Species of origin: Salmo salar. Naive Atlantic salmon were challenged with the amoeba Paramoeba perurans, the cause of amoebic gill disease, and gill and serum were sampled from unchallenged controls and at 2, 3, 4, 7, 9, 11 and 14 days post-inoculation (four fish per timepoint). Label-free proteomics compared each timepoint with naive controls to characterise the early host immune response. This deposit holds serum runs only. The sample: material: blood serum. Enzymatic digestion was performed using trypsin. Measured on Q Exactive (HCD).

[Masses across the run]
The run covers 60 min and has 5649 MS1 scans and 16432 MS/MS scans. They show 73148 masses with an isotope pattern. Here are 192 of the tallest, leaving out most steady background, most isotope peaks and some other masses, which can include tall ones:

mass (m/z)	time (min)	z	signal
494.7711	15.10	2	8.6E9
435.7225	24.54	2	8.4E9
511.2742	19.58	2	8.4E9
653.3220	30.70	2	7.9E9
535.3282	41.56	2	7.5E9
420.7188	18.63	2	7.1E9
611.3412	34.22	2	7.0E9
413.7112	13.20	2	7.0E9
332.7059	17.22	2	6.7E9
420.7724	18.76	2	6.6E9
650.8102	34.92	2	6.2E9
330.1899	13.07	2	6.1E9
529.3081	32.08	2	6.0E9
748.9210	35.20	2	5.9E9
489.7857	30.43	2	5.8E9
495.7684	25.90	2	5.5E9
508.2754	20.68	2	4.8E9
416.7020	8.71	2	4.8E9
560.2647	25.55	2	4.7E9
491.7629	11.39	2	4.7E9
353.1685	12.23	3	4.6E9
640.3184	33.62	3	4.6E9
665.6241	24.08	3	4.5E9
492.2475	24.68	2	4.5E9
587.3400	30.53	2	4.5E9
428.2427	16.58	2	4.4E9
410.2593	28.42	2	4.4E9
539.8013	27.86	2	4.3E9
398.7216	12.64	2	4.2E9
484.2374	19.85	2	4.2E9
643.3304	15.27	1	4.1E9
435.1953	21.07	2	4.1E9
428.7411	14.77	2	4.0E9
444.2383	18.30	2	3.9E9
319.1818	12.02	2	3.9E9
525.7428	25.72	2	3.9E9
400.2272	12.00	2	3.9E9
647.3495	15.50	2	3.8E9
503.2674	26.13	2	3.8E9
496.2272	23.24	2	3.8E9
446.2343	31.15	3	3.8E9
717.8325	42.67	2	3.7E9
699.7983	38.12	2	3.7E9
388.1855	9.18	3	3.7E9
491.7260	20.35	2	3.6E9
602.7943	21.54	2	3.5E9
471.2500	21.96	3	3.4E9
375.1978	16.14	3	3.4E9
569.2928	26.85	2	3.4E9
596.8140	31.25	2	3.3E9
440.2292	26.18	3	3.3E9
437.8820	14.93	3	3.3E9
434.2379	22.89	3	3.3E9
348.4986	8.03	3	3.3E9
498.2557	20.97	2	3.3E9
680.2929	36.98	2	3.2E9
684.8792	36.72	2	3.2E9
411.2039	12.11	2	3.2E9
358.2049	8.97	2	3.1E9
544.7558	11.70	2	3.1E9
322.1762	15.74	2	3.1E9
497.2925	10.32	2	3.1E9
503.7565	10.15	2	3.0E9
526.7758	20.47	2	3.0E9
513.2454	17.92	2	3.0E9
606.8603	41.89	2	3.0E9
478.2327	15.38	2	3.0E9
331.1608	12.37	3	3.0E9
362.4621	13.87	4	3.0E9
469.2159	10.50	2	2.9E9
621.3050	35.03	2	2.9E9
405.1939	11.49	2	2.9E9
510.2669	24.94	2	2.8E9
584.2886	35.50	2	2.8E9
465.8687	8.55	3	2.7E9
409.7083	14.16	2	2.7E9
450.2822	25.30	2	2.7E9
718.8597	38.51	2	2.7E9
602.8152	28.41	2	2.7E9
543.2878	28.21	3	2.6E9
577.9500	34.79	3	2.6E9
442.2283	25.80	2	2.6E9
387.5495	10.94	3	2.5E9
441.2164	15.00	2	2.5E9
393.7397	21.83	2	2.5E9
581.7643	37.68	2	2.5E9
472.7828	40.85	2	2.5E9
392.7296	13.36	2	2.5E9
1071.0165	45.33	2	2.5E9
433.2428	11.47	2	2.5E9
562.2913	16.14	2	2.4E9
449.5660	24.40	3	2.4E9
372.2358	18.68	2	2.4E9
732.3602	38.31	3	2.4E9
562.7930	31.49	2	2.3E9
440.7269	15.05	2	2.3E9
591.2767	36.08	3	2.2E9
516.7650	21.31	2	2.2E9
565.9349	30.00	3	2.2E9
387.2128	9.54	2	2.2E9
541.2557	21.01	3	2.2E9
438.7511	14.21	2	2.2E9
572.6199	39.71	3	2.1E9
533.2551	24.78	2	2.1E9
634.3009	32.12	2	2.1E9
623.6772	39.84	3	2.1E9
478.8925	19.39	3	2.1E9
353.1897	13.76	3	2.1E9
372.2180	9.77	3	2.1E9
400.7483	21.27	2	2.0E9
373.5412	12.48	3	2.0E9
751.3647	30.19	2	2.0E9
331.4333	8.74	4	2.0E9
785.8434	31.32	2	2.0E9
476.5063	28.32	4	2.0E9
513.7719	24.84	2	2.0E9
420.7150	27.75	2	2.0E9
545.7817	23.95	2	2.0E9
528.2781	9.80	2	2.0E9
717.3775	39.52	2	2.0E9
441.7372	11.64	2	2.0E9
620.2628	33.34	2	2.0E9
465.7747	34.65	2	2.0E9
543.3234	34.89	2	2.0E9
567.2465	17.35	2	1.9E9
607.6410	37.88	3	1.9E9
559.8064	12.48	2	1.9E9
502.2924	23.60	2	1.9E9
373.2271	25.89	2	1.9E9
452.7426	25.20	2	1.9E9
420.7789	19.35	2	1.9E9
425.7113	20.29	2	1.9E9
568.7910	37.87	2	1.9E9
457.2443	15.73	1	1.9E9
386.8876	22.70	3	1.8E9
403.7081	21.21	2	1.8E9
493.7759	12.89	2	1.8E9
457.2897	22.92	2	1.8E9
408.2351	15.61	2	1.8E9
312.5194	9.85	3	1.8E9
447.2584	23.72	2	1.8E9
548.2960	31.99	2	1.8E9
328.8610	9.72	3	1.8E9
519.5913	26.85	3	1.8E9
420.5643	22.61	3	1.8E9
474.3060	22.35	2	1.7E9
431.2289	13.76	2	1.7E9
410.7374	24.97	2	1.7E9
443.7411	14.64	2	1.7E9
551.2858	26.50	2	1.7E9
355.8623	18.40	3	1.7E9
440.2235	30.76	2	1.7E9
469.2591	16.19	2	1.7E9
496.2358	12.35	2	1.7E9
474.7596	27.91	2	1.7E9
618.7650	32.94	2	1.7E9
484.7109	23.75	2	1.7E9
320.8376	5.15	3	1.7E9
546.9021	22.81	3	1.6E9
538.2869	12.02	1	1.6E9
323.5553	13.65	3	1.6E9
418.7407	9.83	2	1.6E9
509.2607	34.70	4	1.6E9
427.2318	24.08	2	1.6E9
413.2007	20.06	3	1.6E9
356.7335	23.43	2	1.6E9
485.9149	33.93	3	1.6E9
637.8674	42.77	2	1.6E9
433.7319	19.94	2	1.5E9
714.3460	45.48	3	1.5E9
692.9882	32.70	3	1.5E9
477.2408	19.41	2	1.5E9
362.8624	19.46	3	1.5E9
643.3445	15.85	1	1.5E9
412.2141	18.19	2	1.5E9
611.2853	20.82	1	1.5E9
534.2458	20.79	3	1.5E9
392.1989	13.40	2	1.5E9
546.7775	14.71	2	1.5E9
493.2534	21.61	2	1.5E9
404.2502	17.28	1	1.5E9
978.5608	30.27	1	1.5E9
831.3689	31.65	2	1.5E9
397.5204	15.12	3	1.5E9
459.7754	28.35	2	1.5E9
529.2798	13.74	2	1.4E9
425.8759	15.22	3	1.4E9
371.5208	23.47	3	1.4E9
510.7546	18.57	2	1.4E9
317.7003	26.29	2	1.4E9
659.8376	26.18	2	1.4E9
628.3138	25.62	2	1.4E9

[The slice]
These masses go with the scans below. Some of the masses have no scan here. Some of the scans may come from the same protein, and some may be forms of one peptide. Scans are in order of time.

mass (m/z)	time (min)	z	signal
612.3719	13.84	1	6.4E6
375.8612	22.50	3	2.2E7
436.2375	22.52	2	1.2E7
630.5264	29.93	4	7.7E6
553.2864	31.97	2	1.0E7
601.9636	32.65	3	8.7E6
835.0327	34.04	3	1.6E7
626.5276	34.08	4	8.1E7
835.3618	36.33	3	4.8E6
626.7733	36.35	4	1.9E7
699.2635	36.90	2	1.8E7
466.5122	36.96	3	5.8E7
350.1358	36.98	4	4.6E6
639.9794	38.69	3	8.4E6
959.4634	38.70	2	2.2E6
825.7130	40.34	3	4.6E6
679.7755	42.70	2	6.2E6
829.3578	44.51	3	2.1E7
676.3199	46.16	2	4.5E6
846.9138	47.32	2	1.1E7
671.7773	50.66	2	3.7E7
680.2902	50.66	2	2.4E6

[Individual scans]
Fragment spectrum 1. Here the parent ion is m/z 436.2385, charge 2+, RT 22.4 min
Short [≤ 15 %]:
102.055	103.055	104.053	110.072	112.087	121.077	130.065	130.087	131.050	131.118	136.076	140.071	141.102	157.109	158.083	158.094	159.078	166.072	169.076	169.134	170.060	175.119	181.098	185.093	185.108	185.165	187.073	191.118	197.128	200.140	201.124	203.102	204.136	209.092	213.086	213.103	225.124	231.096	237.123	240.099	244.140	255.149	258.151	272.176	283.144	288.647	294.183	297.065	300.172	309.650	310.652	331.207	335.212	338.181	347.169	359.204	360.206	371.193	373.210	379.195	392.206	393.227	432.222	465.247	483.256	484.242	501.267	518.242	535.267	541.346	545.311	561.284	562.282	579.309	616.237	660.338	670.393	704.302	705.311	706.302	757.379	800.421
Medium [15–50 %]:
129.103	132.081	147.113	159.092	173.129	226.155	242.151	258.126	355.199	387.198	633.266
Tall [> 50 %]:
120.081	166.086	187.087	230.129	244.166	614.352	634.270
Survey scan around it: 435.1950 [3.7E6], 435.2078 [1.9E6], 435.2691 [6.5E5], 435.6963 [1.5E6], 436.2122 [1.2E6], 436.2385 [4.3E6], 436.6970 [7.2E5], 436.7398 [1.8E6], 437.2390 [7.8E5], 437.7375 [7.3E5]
Ranked matches:
  AWIQEPK, very high
Assigned peaks: 102.055 (E immonium), 129.103 (y1-H2O+), 130.087 (y1-NH3+), 147.113 (y1+), 159.092 (W immonium), 226.155 (y2-H2O+), 230.129 (a2+), 244.166 (y2+), 258.126 (b2+), 355.199 (y3-H2O+), 371.193 (int IQE), 373.210 (y3+), 392.206 (y6-NH3++), 483.256 (y4-H2O+), 484.242 (y4-NH3+), 501.267 (y4+), 614.352 (y5+)

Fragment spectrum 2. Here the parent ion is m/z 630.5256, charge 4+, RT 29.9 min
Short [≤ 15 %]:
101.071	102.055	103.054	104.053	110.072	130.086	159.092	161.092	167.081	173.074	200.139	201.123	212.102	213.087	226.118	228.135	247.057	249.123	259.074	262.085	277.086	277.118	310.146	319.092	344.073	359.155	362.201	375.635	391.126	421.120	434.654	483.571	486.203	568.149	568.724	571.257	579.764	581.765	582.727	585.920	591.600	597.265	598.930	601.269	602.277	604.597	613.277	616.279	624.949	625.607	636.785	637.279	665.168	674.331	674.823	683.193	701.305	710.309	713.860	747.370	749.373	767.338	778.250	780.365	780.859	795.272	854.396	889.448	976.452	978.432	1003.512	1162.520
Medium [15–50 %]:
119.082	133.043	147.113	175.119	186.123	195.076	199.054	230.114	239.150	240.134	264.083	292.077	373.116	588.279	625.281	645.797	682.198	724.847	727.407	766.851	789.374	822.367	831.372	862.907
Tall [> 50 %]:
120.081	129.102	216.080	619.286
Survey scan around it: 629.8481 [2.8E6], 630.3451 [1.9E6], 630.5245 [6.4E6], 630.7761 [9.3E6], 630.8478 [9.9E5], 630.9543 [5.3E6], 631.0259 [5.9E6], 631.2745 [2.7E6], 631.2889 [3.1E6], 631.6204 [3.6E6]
Ranked matches:
  C[Carbamidomethyl]MEM[Oxidation]NLFETGKWNDKPC[Carbamidomethyl]SQK, very high
Assigned peaks: 101.071 (Q immonium), 102.055 (E immonium), 104.053 (M immonium), 120.081 (F immonium), 129.102 (y1-H2O+), 130.086 (y1-NH3+), 133.043 (a1+), 147.113 (y1+), 159.092 (W immonium), 264.083 (a2+), 292.077 (b2+), 310.146 (y5++), 362.201 (y3+), 373.116 (int EM[Oxidation]N-H2O), 391.126 (int EM[Oxidation]N), 421.120 (b3+), 483.571 (y12+++), 568.149 (b4+), 581.765 (y9++), 601.269 (y5-H2O+), 619.286 (y5+), 665.168 (b5-NH3+), 674.331 (y11++), 682.198 (b5+), 724.847 (y12++), 747.370 (y6+), 778.250 (b6-NH3+), 780.365 (y13-H2O++), 780.859 (y13-NH3++), 789.374 (y13++), 795.272 (b6+), 854.396 (y14-NH3++), 862.907 (y14++), 976.452 (y8+), 1162.520 (y9+)

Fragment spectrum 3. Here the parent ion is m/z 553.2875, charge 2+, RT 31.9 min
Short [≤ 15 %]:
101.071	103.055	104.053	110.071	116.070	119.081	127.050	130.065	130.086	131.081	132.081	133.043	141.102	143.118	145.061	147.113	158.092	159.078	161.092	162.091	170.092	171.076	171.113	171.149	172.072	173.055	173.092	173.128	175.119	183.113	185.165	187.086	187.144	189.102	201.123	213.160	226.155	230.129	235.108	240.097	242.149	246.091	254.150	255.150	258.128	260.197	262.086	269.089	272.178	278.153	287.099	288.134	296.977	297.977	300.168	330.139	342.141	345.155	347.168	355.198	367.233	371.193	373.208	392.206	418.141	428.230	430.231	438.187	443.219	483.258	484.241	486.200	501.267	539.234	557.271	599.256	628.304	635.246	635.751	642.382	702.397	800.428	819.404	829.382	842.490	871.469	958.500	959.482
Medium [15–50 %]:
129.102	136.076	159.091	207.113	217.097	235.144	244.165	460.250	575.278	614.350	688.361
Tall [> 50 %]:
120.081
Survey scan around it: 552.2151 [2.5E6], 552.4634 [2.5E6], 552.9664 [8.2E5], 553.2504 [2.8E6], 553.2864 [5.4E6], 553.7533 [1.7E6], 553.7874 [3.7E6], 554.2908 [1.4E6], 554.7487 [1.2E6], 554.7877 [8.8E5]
Against scan 1, the neutral mass is about 234.10 Da heavier. The peaks in common include scan 1's y1+, y2+, y3+, y4+ and y5+.
Ranked matches:
  FSAWIQEPK, very high
Assigned peaks: 101.071 (Q immonium), 120.081 (F immonium), 129.102 (y1-H2O+), 130.086 (y1-NH3+), 131.081 (int SA-CO), 147.113 (y1+), 159.078 (int SA), 159.091 (W immonium), 207.113 (a2+), 217.097 (b2-H2O+), 226.155 (y2-H2O+), 235.108 (b2+), 242.149 (int IQ), 244.165 (y2+), 278.153 (a3+), 288.134 (b3-H2O+), 345.155 (int SAW), 355.198 (y3-H2O+), 371.193 (int IQE), 373.208 (y3+), 392.206 (y6-NH3++), 428.230 (int WIQ), 483.258 (y4-H2O+), 484.241 (y4-NH3+), 501.267 (y4+), 557.271 (int WIQE), 614.350 (y5+), 800.428 (y6+), 871.469 (y7+), 958.500 (y8+)

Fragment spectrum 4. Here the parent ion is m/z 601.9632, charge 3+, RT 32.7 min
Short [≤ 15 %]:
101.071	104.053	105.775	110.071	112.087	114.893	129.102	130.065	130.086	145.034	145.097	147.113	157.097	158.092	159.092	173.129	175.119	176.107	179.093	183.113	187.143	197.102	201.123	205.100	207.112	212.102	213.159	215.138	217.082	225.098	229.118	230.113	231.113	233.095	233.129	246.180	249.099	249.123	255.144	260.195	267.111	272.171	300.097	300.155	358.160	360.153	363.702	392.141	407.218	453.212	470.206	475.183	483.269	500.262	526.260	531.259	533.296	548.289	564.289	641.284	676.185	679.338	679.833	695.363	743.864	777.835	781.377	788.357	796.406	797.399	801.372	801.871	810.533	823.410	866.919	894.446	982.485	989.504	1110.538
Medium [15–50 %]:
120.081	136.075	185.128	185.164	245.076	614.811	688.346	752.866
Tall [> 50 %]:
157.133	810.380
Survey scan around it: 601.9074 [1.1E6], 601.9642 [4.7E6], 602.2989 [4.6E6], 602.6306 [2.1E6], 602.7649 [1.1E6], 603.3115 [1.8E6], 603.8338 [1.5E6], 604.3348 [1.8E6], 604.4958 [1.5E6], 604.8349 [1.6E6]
Ranked matches:
  ALDEFTQWSSRPNPR, very high
Assigned peaks: 101.071 (Q immonium), 112.087 (R-NH3 immonium), 120.081 (F immonium), 157.133 (a2+), 158.092 (y1-NH3+), 159.092 (W immonium), 175.119 (y1+), 185.128 (b2+), 201.123 (int LD-CO), 212.102 (int PN), 217.082 (int DE-CO), 229.118 (int LD), 230.113 (int TQ), 231.113 (int FT-H2O), 245.076 (int DE), 249.123 (int FT), 255.144 (y2-NH3+), 272.171 (y2+), 300.155 (b3+), 358.160 (int LDE), 363.702 (y6++), 407.218 (y7++), 483.269 (y4+), 500.262 (y8++), 564.289 (y9++), 614.811 (y10++), 679.338 (y11-H2O++), 679.833 (y11-NH3++), 688.346 (y11++), 743.864 (y12-H2O++), 752.866 (y12++), 796.406 (y7-NH3+), 801.372 (y13-H2O++), 801.871 (y13-NH3++), 810.380 (y13++), 866.919 (y14++), 982.485 (y8-NH3+), 1110.538 (y9-NH3+)

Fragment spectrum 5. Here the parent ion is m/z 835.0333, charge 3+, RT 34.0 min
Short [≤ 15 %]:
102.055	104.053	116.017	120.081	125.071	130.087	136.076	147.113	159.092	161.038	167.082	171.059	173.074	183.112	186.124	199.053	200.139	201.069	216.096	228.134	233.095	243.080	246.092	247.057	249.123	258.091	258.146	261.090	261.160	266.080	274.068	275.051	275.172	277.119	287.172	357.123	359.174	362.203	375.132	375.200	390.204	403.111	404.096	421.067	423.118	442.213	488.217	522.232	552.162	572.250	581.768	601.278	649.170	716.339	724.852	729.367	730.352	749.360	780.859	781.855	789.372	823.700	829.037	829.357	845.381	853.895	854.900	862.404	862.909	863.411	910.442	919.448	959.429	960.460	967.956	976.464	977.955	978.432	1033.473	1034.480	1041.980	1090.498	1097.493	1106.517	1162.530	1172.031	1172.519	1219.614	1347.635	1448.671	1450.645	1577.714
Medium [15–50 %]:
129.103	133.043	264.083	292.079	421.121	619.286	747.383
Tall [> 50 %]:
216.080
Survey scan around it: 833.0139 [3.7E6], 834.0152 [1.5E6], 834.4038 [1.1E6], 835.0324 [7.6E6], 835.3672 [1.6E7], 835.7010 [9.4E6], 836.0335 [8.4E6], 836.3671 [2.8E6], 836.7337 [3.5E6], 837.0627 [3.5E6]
Against scan 2, the neutral mass is about 16.00 Da lighter. The peaks in common include scan 2's y5+, y6+, y8+, y9+, y9++, y12++, y13++ and y14++. Shifted by that mass: that scan's b4+ to 552.162.
Ranked matches:
  C[Carbamidomethyl]MEMNLFETGKWNDKPC[Carbamidomethyl]SQK, very high
Assigned peaks: 102.055 (E immonium), 104.053 (M immonium), 120.081 (F immonium), 129.103 (y1-H2O+), 130.087 (y1-NH3+), 133.043 (a1+), 147.113 (y1+), 159.092 (W immonium), 186.124 (int GK), 200.139 (int NL-CO), 216.096 (int SQ), 228.134 (int NL), 233.095 (int ME-CO), 243.080 (int ME-H2O), 246.092 (int MN), 249.123 (int FE-CO), 258.091 (int PC[Carbamidomethyl]), 258.146 (y2-NH3+), 261.090 (int ME), 261.160 (int LF), 264.083 (a2+), 274.068 (b2-H2O+), 275.172 (y2+), 277.119 (int FE), 287.172 (int TGK), 292.079 (b2+), 357.123 (int EMN-H2O), 359.174 (int MNL), 362.203 (y3+), 375.132 (int EMN), 375.200 (int NLF), 390.204 (int LFE), 403.111 (b3-H2O+), 421.121 (b3+), 488.217 (int EMNL), 522.232 (y4+), 552.162 (b4+), 581.768 (y9++), 601.278 (y5-H2O+), 619.286 (y5+), 649.170 (b5-NH3+), 716.339 (y12-NH3++), 724.852 (y12++), 729.367 (y6-H2O+), 730.352 (y6-NH3+), 747.383 (y6+), 780.859 (y13-NH3++), 789.372 (y13++), 829.037 (prec-H2O+++), 829.357 (prec-NH3+++), 845.381 (y7-NH3+), 853.895 (y14-H2O++), 862.404 (y7+), 862.909 (y14++), 863.411 (y14++ iso1), 910.442 (y15-H2O++), 919.448 (y15++), 959.429 (y8-NH3+), 967.956 (y16-NH3++), 976.464 (y8+), 1033.473 (y17-NH3++), 1041.980 (y17++), 1097.493 (y18-H2O++), 1106.517 (y18++), 1162.530 (y9+), 1172.031 (y19++), 1347.635 (y11+), 1577.714 (y13+)

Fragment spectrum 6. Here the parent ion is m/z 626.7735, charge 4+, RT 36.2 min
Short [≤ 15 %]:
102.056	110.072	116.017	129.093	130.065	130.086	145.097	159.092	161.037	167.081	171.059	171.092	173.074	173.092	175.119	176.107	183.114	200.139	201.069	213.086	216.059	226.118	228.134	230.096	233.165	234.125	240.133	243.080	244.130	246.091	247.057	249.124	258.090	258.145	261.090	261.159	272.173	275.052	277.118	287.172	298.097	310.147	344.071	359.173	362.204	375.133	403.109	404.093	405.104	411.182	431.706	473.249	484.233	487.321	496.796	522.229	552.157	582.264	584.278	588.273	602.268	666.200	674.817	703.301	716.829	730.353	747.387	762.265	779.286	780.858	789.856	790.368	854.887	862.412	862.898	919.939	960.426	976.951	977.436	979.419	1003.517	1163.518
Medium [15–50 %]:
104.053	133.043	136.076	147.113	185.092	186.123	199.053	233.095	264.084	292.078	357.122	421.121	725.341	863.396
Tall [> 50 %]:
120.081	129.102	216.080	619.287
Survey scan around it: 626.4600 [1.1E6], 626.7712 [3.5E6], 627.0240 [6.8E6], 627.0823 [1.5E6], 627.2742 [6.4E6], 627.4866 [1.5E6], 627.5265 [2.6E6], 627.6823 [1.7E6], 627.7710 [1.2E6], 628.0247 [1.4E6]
Compared with scan 5, this peptide measures about 0.99 Da heavier. Shared peaks include scan 5's b3+, b4+, y1+, y3+, y4+, y5+, y6+ and y7+. Shifted by that mass, divided by the ion's charge: that scan's y8+ to 977.436, y9+ to 1163.518, y9++ to 582.264, y12++ to 725.341, y13++ to 789.856.
Ranked matches:
  C[Carbamidomethyl]MEMNLFETGKWN[Deamidated]DKPC[Carbamidomethyl]SQK, very high
Assigned peaks: 102.056 (E immonium), 104.053 (M immonium), 120.081 (F immonium), 129.102 (y1-H2O+), 130.086 (y1-NH3+), 133.043 (a1+), 147.113 (y1+), 159.092 (W immonium), 173.092 (y3-NH3++), 186.123 (int GK), 200.139 (int NL-CO), 228.134 (int NL), 230.096 (int PC[Carbamidomethyl]-CO), 233.095 (int ME-CO), 233.165 (int LF-CO), 243.080 (int ME-H2O), 244.130 (int DK), 246.091 (int MN), 249.124 (int FE-CO), 258.090 (int PC[Carbamidomethyl]), 258.145 (y2-NH3+), 261.090 (int ME), 261.159 (int LF), 264.084 (a2+), 277.118 (int FE), 287.172 (int TGK), 292.078 (b2+), 310.147 (y5++), 357.122 (int EMN-H2O), 359.173 (int MNL), 362.204 (y3+), 375.133 (int EMN), 403.109 (b3-H2O+), 421.121 (b3+), 431.706 (y7++), 473.249 (int TGKW), 522.229 (y4+), 552.157 (b4+), 582.264 (y9++), 602.268 (y5-NH3+), 619.287 (y5+), 666.200 (b5+), 674.817 (y11++), 716.829 (y12-NH3++), 725.341 (y12++), 730.353 (y6-NH3+), 747.387 (y6+), 762.265 (b6-NH3+), 779.286 (b6+), 780.858 (y13-H2O++), 789.856 (y13++), 854.887 (y14-NH3++), 862.412 (y7+), 863.396 (y14++), 919.939 (y15++), 976.951 (y16++), 977.436 (y8+), 1163.518 (y9+)

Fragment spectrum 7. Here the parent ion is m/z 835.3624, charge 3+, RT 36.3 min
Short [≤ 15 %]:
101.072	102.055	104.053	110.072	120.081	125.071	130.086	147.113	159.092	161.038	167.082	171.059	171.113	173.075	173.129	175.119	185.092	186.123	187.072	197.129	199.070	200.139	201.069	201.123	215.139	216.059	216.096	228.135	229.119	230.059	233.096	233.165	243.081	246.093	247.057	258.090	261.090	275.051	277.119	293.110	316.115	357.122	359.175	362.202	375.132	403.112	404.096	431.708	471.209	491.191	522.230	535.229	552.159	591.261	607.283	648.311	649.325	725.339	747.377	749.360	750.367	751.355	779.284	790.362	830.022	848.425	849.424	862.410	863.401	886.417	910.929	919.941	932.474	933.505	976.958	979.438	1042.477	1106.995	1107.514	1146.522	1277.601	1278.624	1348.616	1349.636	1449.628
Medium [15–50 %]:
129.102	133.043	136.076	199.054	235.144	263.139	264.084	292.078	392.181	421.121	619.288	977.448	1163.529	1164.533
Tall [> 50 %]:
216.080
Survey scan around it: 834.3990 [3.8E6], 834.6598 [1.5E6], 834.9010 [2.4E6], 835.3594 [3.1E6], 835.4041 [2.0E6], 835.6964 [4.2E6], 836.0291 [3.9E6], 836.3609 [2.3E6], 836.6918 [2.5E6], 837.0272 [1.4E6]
The same neutral mass as scan 6, in a different charge state and at about the same time. The peaks in common include that scan's y7+, y7++, y8+, y9+, y12++, y14++, y15++ and y16++.
Ranked matches:
  C[Carbamidomethyl]MEMNLFETGKWN[Deamidated]DKPC[Carbamidomethyl]SQK, very high
Assigned peaks: 101.072 (Q immonium), 102.055 (E immonium), 104.053 (M immonium), 120.081 (F immonium), 129.102 (y1-H2O+), 130.086 (y1-NH3+), 133.043 (a1+), 147.113 (y1+), 159.092 (W immonium), 264.084 (a2+), 292.078 (b2+), 357.122 (int EMN-H2O), 359.175 (int MNL), 362.202 (y3+), 375.132 (int EMN), 403.112 (b3-H2O+), 421.121 (b3+), 431.708 (y7++), 522.230 (y4+), 552.159 (b4+), 619.288 (y5+), 725.339 (y12++), 747.377 (y6+), 779.284 (b6+), 862.410 (y7+), 863.401 (y14++), 910.929 (y15-H2O++), 919.941 (y15++), 976.958 (y16++), 977.448 (y8+), 1042.477 (y17++), 1106.995 (y18++), 1163.529 (y9+), 1164.533 (y9+ iso1), 1348.616 (y11+)

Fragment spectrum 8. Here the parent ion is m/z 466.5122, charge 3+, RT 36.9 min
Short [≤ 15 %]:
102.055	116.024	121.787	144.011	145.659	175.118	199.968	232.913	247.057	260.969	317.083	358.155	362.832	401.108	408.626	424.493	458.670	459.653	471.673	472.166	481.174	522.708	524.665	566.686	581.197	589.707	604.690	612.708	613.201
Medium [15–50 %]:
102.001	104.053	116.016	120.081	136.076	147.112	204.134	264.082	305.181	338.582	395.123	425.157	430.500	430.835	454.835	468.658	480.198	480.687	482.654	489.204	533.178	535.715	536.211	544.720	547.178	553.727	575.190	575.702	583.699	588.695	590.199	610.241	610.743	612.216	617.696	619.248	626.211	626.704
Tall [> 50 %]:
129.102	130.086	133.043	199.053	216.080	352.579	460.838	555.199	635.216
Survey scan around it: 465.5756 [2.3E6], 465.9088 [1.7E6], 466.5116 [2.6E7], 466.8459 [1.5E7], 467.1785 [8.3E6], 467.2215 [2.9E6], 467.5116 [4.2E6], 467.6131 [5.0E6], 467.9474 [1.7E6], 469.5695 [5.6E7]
Relative to scan 5, this peptide measures about 1105.56 Da lighter. Recurring here: that scan's y1+. Shifted by that mass, divided by the ion's charge: scan 5's y17++ to 489.204 (y8++ here), y18++ to 553.727 (y9++ here).
Ranked matches:
  C[Carbamidomethyl]MEMNLFETGK with a calcium ion in place of two protons (+37.947 Da) (unlocalised), high
Assigned peaks: 102.055 (E immonium), 104.053 (M immonium), 120.081 (F immonium), 129.102 (y1-H2O+), 130.086 (y1-NH3+), 133.043 (a1+), 147.112 (y1+), 204.134 (y2+), 264.082 (a2+), 305.181 (y3+), 358.155 (y6-NH3++), 460.838 (prec-NH3+++), 472.166 (y4+), 480.198 (y8-H2O++), 489.204 (y8++), 544.720 (y9-H2O++), 553.727 (y9++), 610.241 (y10-H2O++)

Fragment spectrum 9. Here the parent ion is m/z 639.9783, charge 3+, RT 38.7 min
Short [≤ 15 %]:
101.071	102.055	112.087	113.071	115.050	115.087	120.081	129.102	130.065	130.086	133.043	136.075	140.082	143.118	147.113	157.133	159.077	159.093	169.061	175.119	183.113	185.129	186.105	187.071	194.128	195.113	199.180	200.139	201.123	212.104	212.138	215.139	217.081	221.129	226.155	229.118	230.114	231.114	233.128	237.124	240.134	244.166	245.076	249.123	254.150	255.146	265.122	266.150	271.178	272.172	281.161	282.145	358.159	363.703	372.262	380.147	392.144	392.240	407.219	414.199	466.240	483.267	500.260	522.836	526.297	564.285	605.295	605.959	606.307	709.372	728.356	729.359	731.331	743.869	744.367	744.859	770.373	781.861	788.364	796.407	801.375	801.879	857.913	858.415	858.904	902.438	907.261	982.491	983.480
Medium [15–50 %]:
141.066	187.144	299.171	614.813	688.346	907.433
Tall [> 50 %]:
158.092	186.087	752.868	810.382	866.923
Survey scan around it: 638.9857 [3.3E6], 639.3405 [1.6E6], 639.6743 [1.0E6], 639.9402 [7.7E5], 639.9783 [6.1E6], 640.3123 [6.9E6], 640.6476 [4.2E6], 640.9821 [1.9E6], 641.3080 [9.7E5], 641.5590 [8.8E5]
Relative to scan 4, the neutral mass is about 114.05 Da heavier. The peaks in common include scan 4's y7++, y8++, y9++, y10++, y11++, y12++, y13++ and y14++. Shifted by that mass: that scan's b2+ to 299.171 (b3+ here), b3+ to 414.199 (b4+ here).
Ranked matches:
  NALDEFTQWSSRPNPR, very high
Assigned peaks: 101.071 (Q immonium), 102.055 (E immonium), 112.087 (R-NH3 immonium), 120.081 (F immonium), 157.133 (int AL-CO), 158.092 (a2+), 159.093 (W immonium), 169.061 (b2-NH3+), 175.119 (y1+), 185.129 (int AL), 186.087 (b2+), 201.123 (int LD-CO), 212.104 (int PN), 217.081 (int DE-CO), 221.129 (int FT-CO), 229.118 (int LD), 230.114 (int TQ), 231.114 (int FT-H2O), 245.076 (int DE), 249.123 (int FT), 255.146 (y2-NH3+), 271.178 (a3+), 272.172 (y2+), 281.161 (b3-H2O+), 282.145 (b3-NH3+), 299.171 (b3+), 358.159 (int LDE), 363.703 (y6++), 392.144 (int DEF), 407.219 (y7++), 414.199 (b4+), 466.240 (y4-NH3+), 483.267 (y4+), 500.260 (y8++), 564.285 (y9++), 614.813 (y10++), 688.346 (y11++), 709.372 (y6-NH3+), 743.869 (y12-H2O++), 744.367 (y12-H2O++ iso1), 752.868 (y12++), 796.407 (y7-NH3+), 801.375 (y13-H2O++), 801.879 (y13-H2O++ iso1), 810.382 (y13++), 857.913 (y14-H2O++), 858.415 (y14-NH3++), 866.923 (y14++), 902.438 (y15++), 982.491 (y8-NH3+)

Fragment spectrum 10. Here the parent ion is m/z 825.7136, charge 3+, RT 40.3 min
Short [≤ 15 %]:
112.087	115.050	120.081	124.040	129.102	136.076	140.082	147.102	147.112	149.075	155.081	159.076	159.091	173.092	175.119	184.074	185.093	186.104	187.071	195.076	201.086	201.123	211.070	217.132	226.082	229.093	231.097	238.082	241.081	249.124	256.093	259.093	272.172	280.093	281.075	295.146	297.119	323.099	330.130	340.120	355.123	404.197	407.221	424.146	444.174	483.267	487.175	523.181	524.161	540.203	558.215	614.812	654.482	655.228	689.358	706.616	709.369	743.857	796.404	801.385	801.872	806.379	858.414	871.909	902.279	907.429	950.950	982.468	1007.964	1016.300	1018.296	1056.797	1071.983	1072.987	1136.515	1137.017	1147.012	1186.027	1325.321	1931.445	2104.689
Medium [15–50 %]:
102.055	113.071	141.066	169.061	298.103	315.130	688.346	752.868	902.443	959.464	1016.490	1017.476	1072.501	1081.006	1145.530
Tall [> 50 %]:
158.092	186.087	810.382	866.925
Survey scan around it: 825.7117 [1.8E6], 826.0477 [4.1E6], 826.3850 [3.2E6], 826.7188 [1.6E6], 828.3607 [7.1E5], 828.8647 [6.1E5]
Against scan 9, the neutral mass is about 557.21 Da heavier. Recurring here: that scan's y4+, y7++, y10++, y11++, y12++, y13++, y14++ and y15++.
Ranked matches:
  NAEENNALDEFTQWSSRPNPR, very high
Assigned peaks: 102.055 (E immonium), 112.087 (R-NH3 immonium), 120.081 (F immonium), 158.092 (a2+), 159.091 (W immonium), 169.061 (b2-NH3+), 173.092 (int AE-CO), 175.119 (y1+), 186.087 (b2+), 201.086 (int AE), 229.093 (int NN), 231.097 (int EE-CO), 241.081 (int EE-H2O), 249.124 (int FT), 259.093 (int EE), 272.172 (y2+), 297.119 (b3-H2O+), 298.103 (b3-NH3+), 315.130 (b3+), 330.130 (int AEE), 407.221 (y7++), 444.174 (b4+), 483.267 (y4+), 487.175 (int EENN), 540.203 (b5-H2O+), 558.215 (b5+), 614.812 (y10++), 655.228 (b6-NH3+), 688.346 (y11++), 709.369 (y6-NH3+), 743.857 (y12-H2O++), 752.868 (y12++), 796.404 (y7-NH3+), 801.385 (y13-H2O++), 801.872 (y13-NH3++), 810.382 (y13++), 858.414 (y14-NH3++), 866.925 (y14++), 902.443 (y15++), 950.950 (y16-NH3++), 959.464 (y16++), 1007.964 (y17-NH3++), 1016.490 (y17++), 1072.501 (y18-NH3++), 1081.006 (y18++), 1136.515 (y19-H2O++), 1137.017 (y19-NH3++), 1145.530 (y19++)

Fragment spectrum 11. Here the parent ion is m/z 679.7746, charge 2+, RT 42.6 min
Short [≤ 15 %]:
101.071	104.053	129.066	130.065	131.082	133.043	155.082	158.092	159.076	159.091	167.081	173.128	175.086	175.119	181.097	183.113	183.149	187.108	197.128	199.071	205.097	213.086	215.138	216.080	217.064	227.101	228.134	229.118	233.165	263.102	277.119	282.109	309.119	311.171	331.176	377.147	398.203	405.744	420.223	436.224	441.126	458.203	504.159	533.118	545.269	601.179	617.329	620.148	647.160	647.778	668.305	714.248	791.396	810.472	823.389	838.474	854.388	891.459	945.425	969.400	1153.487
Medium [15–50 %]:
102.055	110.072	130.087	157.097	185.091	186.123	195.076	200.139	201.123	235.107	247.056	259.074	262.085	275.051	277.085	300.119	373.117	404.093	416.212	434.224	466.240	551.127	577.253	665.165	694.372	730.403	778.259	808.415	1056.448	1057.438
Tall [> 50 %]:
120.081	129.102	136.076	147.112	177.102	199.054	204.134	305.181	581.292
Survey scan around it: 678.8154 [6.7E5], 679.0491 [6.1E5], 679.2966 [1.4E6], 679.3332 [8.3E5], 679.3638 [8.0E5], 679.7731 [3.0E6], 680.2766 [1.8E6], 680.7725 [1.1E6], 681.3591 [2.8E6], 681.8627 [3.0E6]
Against scan 8, the neutral mass is about 38.98 Da lighter. Recurring here: scan 8's y1+, y2+ and y3+.
Ranked matches:
  C[Pyro-carbamidomethyl]MEM[Oxidation]NLFETGK, moderate
Assigned peaks: 102.055 (E immonium), 104.053 (M immonium), 120.081 (F immonium), 129.102 (y1-H2O+), 130.087 (y1-NH3+), 147.112 (y1+), 186.123 (y2-H2O+), 187.108 (y2-NH3+), 204.134 (y2+), 247.056 (a2+), 275.051 (b2+), 305.181 (y3+), 404.093 (b3+), 416.212 (y4-H2O+), 434.224 (y4+), 533.118 (b4-H2O+), 551.127 (b4+), 581.292 (y5+), 647.160 (b5-H2O+), 647.778 (prec-CH4SO++), 665.165 (b5+), 694.372 (y6+), 778.259 (b6+), 791.396 (y7-NH3+), 808.415 (y7+), 891.459 (y8-CH4SO+)

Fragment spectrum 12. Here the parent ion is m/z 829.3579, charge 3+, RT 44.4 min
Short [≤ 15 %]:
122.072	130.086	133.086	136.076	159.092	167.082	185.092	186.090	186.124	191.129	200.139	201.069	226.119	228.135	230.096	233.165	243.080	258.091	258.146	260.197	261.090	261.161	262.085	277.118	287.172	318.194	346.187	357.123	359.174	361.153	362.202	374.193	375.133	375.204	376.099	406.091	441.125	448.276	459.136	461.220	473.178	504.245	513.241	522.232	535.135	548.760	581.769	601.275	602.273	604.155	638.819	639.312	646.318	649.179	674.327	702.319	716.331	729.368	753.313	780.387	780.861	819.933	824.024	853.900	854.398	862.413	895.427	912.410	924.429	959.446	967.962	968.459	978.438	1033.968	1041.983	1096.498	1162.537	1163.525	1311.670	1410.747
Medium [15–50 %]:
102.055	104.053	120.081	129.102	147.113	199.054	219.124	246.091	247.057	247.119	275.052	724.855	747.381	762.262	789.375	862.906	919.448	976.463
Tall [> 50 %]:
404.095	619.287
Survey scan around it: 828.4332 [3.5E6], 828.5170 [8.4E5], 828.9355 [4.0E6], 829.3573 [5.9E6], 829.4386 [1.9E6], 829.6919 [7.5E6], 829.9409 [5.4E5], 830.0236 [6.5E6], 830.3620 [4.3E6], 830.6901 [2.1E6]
Compared with scan 5, the neutral mass is about 17.03 Da lighter. The peaks in common include that scan's y7+, y9+, y9++, y12++, y13++, y14++, y15++ and y17++. Shifted by that mass: that scan's b2+ to 275.052, b3+ to 404.095, b4+ to 535.135.
Ranked matches:
  C[Pyro-carbamidomethyl]MEMNLFETGKWNDKPC[Carbamidomethyl]SQK, moderate
Assigned peaks: 102.055 (E immonium), 104.053 (M immonium), 120.081 (F immonium), 129.102 (y1-H2O+), 130.086 (y1-NH3+), 147.113 (y1+), 159.092 (W immonium), 186.124 (int GK), 200.139 (int NL-CO), 228.135 (int NL), 230.096 (int PC[Carbamidomethyl]-CO), 233.165 (int LF-CO), 243.080 (int ME-H2O), 246.091 (int MN), 247.057 (a2+), 258.091 (int PC[Carbamidomethyl]), 258.146 (y2-NH3+), 261.090 (int ME), 261.161 (int LF), 275.052 (b2+), 277.118 (int FE), 287.172 (int TGK), 357.123 (int EMN-H2O), 359.174 (int MNL), 362.202 (y3+), 374.193 (y6++), 375.133 (int EMN), 375.204 (int NLF), 376.099 (a3+), 404.095 (b3+), 473.178 (int PC[Carbamidomethyl]SQ), 504.245 (int NLFE), 522.232 (y4+), 535.135 (b4+), 581.769 (y9++), 601.275 (y5-H2O+), 619.287 (y5+), 649.179 (b5+), 674.327 (y11++), 716.331 (y12-NH3++), 724.855 (y12++), 729.368 (y6-H2O+), 747.381 (y6+), 762.262 (b6+), 780.861 (y13-NH3++), 789.375 (y13++), 853.900 (y14-H2O++), 854.398 (y14-NH3++), 862.413 (y7+), 862.906 (y14++), 919.448 (y15++), 967.962 (y16-NH3++), 968.459 (y16-NH3++ iso1), 1041.983 (y17++), 1162.537 (y9+), 1163.525 (y19-NH3++)

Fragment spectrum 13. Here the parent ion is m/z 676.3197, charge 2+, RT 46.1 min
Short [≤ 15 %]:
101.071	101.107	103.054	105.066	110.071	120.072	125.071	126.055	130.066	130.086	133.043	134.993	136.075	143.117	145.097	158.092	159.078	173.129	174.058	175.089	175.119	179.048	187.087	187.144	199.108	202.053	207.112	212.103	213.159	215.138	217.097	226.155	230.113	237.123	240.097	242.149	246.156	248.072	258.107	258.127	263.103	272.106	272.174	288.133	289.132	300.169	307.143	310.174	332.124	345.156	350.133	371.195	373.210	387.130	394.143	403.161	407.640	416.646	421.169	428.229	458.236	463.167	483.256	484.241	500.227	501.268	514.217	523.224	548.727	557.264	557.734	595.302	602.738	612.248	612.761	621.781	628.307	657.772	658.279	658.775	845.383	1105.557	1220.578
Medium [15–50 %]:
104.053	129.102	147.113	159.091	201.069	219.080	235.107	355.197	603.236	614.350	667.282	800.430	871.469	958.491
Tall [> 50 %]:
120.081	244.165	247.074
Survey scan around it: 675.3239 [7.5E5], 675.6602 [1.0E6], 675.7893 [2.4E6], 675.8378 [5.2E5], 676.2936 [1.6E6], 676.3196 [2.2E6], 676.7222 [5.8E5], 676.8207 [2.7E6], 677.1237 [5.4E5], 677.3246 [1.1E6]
Against scan 3, this peptide measures about 246.06 Da heavier. The peaks in common include that scan's y1+, y2+, y3+, y4+, y5+, y6+, y7+ and y8+.
Ranked matches:
  MDFSAWIQEPK, very high
Assigned peaks: 101.071 (Q immonium), 101.107 (K immonium), 104.053 (M immonium), 120.081 (F immonium), 129.102 (y1-H2O+), 130.086 (y1-NH3+), 147.113 (y1+), 159.078 (int SA), 159.091 (W immonium), 207.112 (int FS-CO), 217.097 (int FS-H2O), 219.080 (a2+), 226.155 (y2-H2O+), 230.113 (int QE-CO), 235.107 (int FS), 240.097 (int QE-H2O), 242.149 (int IQ), 244.165 (y2+), 247.074 (b2+), 258.107 (int QE), 263.103 (int DF), 272.174 (int WI-CO), 300.169 (int WI), 332.124 (int DFS-H2O), 345.156 (int SAW), 350.133 (int DFS), 355.197 (y3-H2O+), 371.195 (int IQE), 373.210 (y3+), 394.143 (b3+), 421.169 (int DFSA), 428.229 (int WIQ), 458.236 (int SAWI), 463.167 (b4-H2O+), 483.256 (y4-H2O+), 484.241 (y4-NH3+), 501.268 (y4+), 614.350 (y5+), 800.430 (y6+), 871.469 (y7+), 958.491 (y8+), 1105.557 (y9+), 1220.578 (y10+)

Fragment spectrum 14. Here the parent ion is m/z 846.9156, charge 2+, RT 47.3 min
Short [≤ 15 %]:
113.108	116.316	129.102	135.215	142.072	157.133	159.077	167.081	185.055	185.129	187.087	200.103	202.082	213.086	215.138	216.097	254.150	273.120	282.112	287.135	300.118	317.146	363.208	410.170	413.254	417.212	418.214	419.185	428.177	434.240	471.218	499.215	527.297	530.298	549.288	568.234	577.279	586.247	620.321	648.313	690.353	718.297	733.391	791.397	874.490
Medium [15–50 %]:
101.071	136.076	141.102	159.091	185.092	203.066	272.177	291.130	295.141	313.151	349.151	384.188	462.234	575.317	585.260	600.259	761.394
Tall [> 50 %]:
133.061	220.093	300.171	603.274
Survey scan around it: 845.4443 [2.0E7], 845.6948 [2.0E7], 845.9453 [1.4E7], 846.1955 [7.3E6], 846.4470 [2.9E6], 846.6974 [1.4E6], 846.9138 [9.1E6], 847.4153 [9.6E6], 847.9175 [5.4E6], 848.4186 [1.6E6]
Ranked matches:
  IWLGGYALTDPSQASN, very high
Assigned peaks: 101.071 (Q immonium), 133.061 (y1+), 136.076 (Y immonium), 157.133 (int AL-CO), 159.077 (int AS), 159.091 (W immonium), 167.081 (int PS-H2O), 185.092 (int PS), 185.129 (int AL), 200.103 (int QA), 202.082 (y2-H2O+), 203.066 (y2-NH3+), 213.086 (int DP), 215.138 (int LT), 216.097 (int SQ), 220.093 (y2+), 272.177 (a2+), 273.120 (y3-H2O+), 287.135 (int SQA), 291.130 (y3+), 295.141 (int PSQ-H2O), 300.118 (int DPS), 300.171 (b2+), 313.151 (int PSQ), 349.151 (int GGYA), 384.188 (int PSQA), 413.254 (b3+), 419.185 (y4+), 428.177 (int DPSQ), 471.218 (int PSQAS), 527.297 (b5+), 585.260 (y6-H2O+), 586.247 (y6-NH3+), 603.274 (y6+), 690.353 (b6+), 718.297 (y7+), 761.394 (b7+), 874.490 (b8+)

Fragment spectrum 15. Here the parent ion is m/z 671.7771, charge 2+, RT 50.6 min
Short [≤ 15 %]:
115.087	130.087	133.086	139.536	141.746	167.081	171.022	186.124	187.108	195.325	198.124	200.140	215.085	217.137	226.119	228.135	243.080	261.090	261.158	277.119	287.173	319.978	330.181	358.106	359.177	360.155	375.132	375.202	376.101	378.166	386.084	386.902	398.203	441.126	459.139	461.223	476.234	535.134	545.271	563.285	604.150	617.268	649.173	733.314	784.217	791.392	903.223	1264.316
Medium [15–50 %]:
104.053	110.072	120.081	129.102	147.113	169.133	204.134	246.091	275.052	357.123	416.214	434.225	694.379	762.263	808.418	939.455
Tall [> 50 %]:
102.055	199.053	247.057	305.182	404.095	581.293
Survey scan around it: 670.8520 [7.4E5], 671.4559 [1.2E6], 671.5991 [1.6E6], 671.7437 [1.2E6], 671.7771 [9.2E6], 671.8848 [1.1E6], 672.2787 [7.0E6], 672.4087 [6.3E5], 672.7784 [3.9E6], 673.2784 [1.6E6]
Against scan 8, the neutral mass is about 54.98 Da lighter. Recurring here: scan 8's y1+, y2+ and y3+.
Ranked matches:
  C[Pyro-carbamidomethyl]MEMNLFETGK, moderate
Assigned peaks: 102.055 (E immonium), 104.053 (M immonium), 120.081 (F immonium), 129.102 (y1-H2O+), 130.087 (y1-NH3+), 147.113 (y1+), 186.124 (y2-H2O+), 187.108 (y2-NH3+), 200.140 (int NL-CO), 204.134 (y2+), 228.135 (int NL), 243.080 (int ME-H2O), 246.091 (int MN), 247.057 (a2+), 261.090 (int ME), 261.158 (int LF), 275.052 (b2+), 277.119 (int FE), 287.173 (y3-H2O+), 305.182 (y3+), 357.123 (int EMN-H2O), 359.177 (int MNL), 360.155 (int FET-H2O), 375.132 (int EMN), 375.202 (int NLF), 376.101 (a3+), 378.166 (int FET), 386.084 (b3-H2O+), 404.095 (b3+), 416.214 (y4-H2O+), 434.225 (y4+), 535.134 (b4+), 563.285 (y5-H2O+), 581.293 (y5+), 649.173 (b5+), 694.379 (y6+), 762.263 (b6+), 791.392 (y7-NH3+), 808.418 (y7+), 939.455 (y8+)

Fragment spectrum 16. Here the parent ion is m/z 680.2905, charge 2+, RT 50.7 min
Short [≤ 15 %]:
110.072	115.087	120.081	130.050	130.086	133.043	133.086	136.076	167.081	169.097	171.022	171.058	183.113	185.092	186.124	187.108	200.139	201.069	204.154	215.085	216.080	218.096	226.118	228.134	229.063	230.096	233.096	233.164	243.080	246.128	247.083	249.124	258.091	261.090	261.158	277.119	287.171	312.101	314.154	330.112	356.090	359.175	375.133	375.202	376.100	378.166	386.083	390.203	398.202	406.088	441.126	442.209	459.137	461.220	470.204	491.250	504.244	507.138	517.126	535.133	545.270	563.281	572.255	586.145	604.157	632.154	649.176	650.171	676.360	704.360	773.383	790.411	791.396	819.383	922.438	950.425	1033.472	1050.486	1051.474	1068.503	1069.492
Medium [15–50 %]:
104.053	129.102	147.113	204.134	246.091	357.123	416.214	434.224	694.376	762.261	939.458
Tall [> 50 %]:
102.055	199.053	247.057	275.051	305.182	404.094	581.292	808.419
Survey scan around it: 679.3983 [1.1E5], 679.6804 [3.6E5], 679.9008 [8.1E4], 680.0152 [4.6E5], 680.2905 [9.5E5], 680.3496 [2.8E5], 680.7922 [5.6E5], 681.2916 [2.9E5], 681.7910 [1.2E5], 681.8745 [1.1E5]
Compared with scan 8, this peptide measures about 37.95 Da lighter. Recurring here: scan 8's y1+, y2+ and y3+. Shifted by that mass: scan 8's y4+ to 434.224.
Ranked matches:
  C[Carbamidomethyl]MEMNLFETGK, very high
Assigned peaks: 102.055 (E immonium), 104.053 (M immonium), 120.081 (F immonium), 129.102 (y1-H2O+), 130.086 (y1-NH3+), 133.043 (a1+), 147.113 (y1+), 186.124 (y2-H2O+), 187.108 (y2-NH3+), 200.139 (int NL-CO), 204.134 (y2+), 218.096 (int MN-CO), 228.134 (int NL), 233.096 (int ME-CO), 233.164 (int LF-CO), 243.080 (int ME-H2O), 246.091 (int MN), 249.124 (int FE-CO), 261.090 (int ME), 261.158 (int LF), 277.119 (int FE), 287.171 (y3-H2O+), 305.182 (y3+), 357.123 (int EMN-H2O), 359.175 (int MNL), 375.133 (int EMN), 375.202 (int NLF), 378.166 (int FET), 390.203 (int LFE), 416.214 (y4-H2O+), 434.224 (y4+), 491.250 (int LFET), 504.244 (int NLFE), 563.281 (y5-H2O+), 581.292 (y5+), 649.176 (b5-NH3+), 676.360 (y6-H2O+), 694.376 (y6+), 762.261 (b6-NH3+), 790.411 (y7-H2O+), 791.396 (y7-NH3+), 808.419 (y7+), 922.438 (y8-NH3+), 939.458 (y8+), 1050.486 (y9-H2O+), 1051.474 (y9-NH3+), 1068.503 (y9+)

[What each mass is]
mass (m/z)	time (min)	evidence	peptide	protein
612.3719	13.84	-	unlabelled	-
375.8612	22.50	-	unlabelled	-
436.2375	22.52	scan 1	AWIQEPK	Lectin (A0A1S3QVR5)
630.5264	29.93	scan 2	C[Carbamidomethyl]MEM[Oxidation]NLFETGKWNDKPC[Carbamidomethyl]SQK	Lectin (A0A1S3QVR5)
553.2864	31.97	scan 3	FSAWIQEPK	Lectin (A0A1S3QVR5)
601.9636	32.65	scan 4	ALDEFTQWSSRPNPR	Lectin (A0A1S3QVR5)
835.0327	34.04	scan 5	C[Carbamidomethyl]MEMNLFETGKWNDKPC[Carbamidomethyl]SQK	Lectin (A0A1S3QVR5)
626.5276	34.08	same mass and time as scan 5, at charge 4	C[Carbamidomethyl]MEMNLFETGKWNDKPC[Carbamidomethyl]SQK	Lectin (A0A1S3QVR5)
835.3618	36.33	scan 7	C[Carbamidomethyl]MEMNLFETGKWN[Deamidated]DKPC[Carbamidomethyl]SQK	Lectin (A0A1S3QVR5)
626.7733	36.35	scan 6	C[Carbamidomethyl]MEMNLFETGKWN[Deamidated]DKPC[Carbamidomethyl]SQK	Lectin (A0A1S3QVR5)
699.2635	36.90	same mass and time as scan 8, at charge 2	C[Carbamidomethyl]MEMNLFETGK, carrying a calcium ion in place of two protons (+37.947 Da) at an undetermined site	Lectin (A0A1S3QVR5)
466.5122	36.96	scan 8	C[Carbamidomethyl]MEMNLFETGK with a calcium ion in place of two protons (+37.947 Da) (unlocalised)	Lectin (A0A1S3QVR5)
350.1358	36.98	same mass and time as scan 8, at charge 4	C[Carbamidomethyl]MEMNLFETGK and a calcium ion in place of two protons (+37.947 Da), position not fixed by the fragments	Lectin (A0A1S3QVR5)
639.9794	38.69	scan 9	NALDEFTQWSSRPNPR	Lectin (A0A1S3QVR5)
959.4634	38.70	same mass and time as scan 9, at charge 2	NALDEFTQWSSRPNPR	Lectin (A0A1S3QVR5)
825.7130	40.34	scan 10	NAEENNALDEFTQWSSRPNPR	Lectin (A0A1S3QVR5)
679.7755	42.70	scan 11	C[Pyro-carbamidomethyl]MEM[Oxidation]NLFETGK (uncertain)	Lectin (A0A1S3QVR5), if the peptide is right
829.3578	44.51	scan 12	C[Pyro-carbamidomethyl]MEMNLFETGKWNDKPC[Carbamidomethyl]SQK (uncertain)	Lectin (A0A1S3QVR5), if the peptide is right
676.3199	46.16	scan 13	MDFSAWIQEPK	Lectin (A0A1S3QVR5)
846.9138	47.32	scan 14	IWLGGYALTDPSQASN	Lectin (A0A1S3QVR5)
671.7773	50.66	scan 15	C[Pyro-carbamidomethyl]MEMNLFETGK (uncertain)	Lectin (A0A1S3QVR5), if the peptide is right
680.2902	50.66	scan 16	C[Carbamidomethyl]MEMNLFETGK	Lectin (A0A1S3QVR5)

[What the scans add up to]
- Scans 1, 2, 3, 4, 5, 6, 7, 8, 9, 10, 13, 14 and 16: 9 peptides of Lectin (LOC106597314, A0A1S3QVR5). These scans cover residues 84-120, 129-139 and 147-166 of its 201 residues. Scans 11, 12 and 15 may belong here too.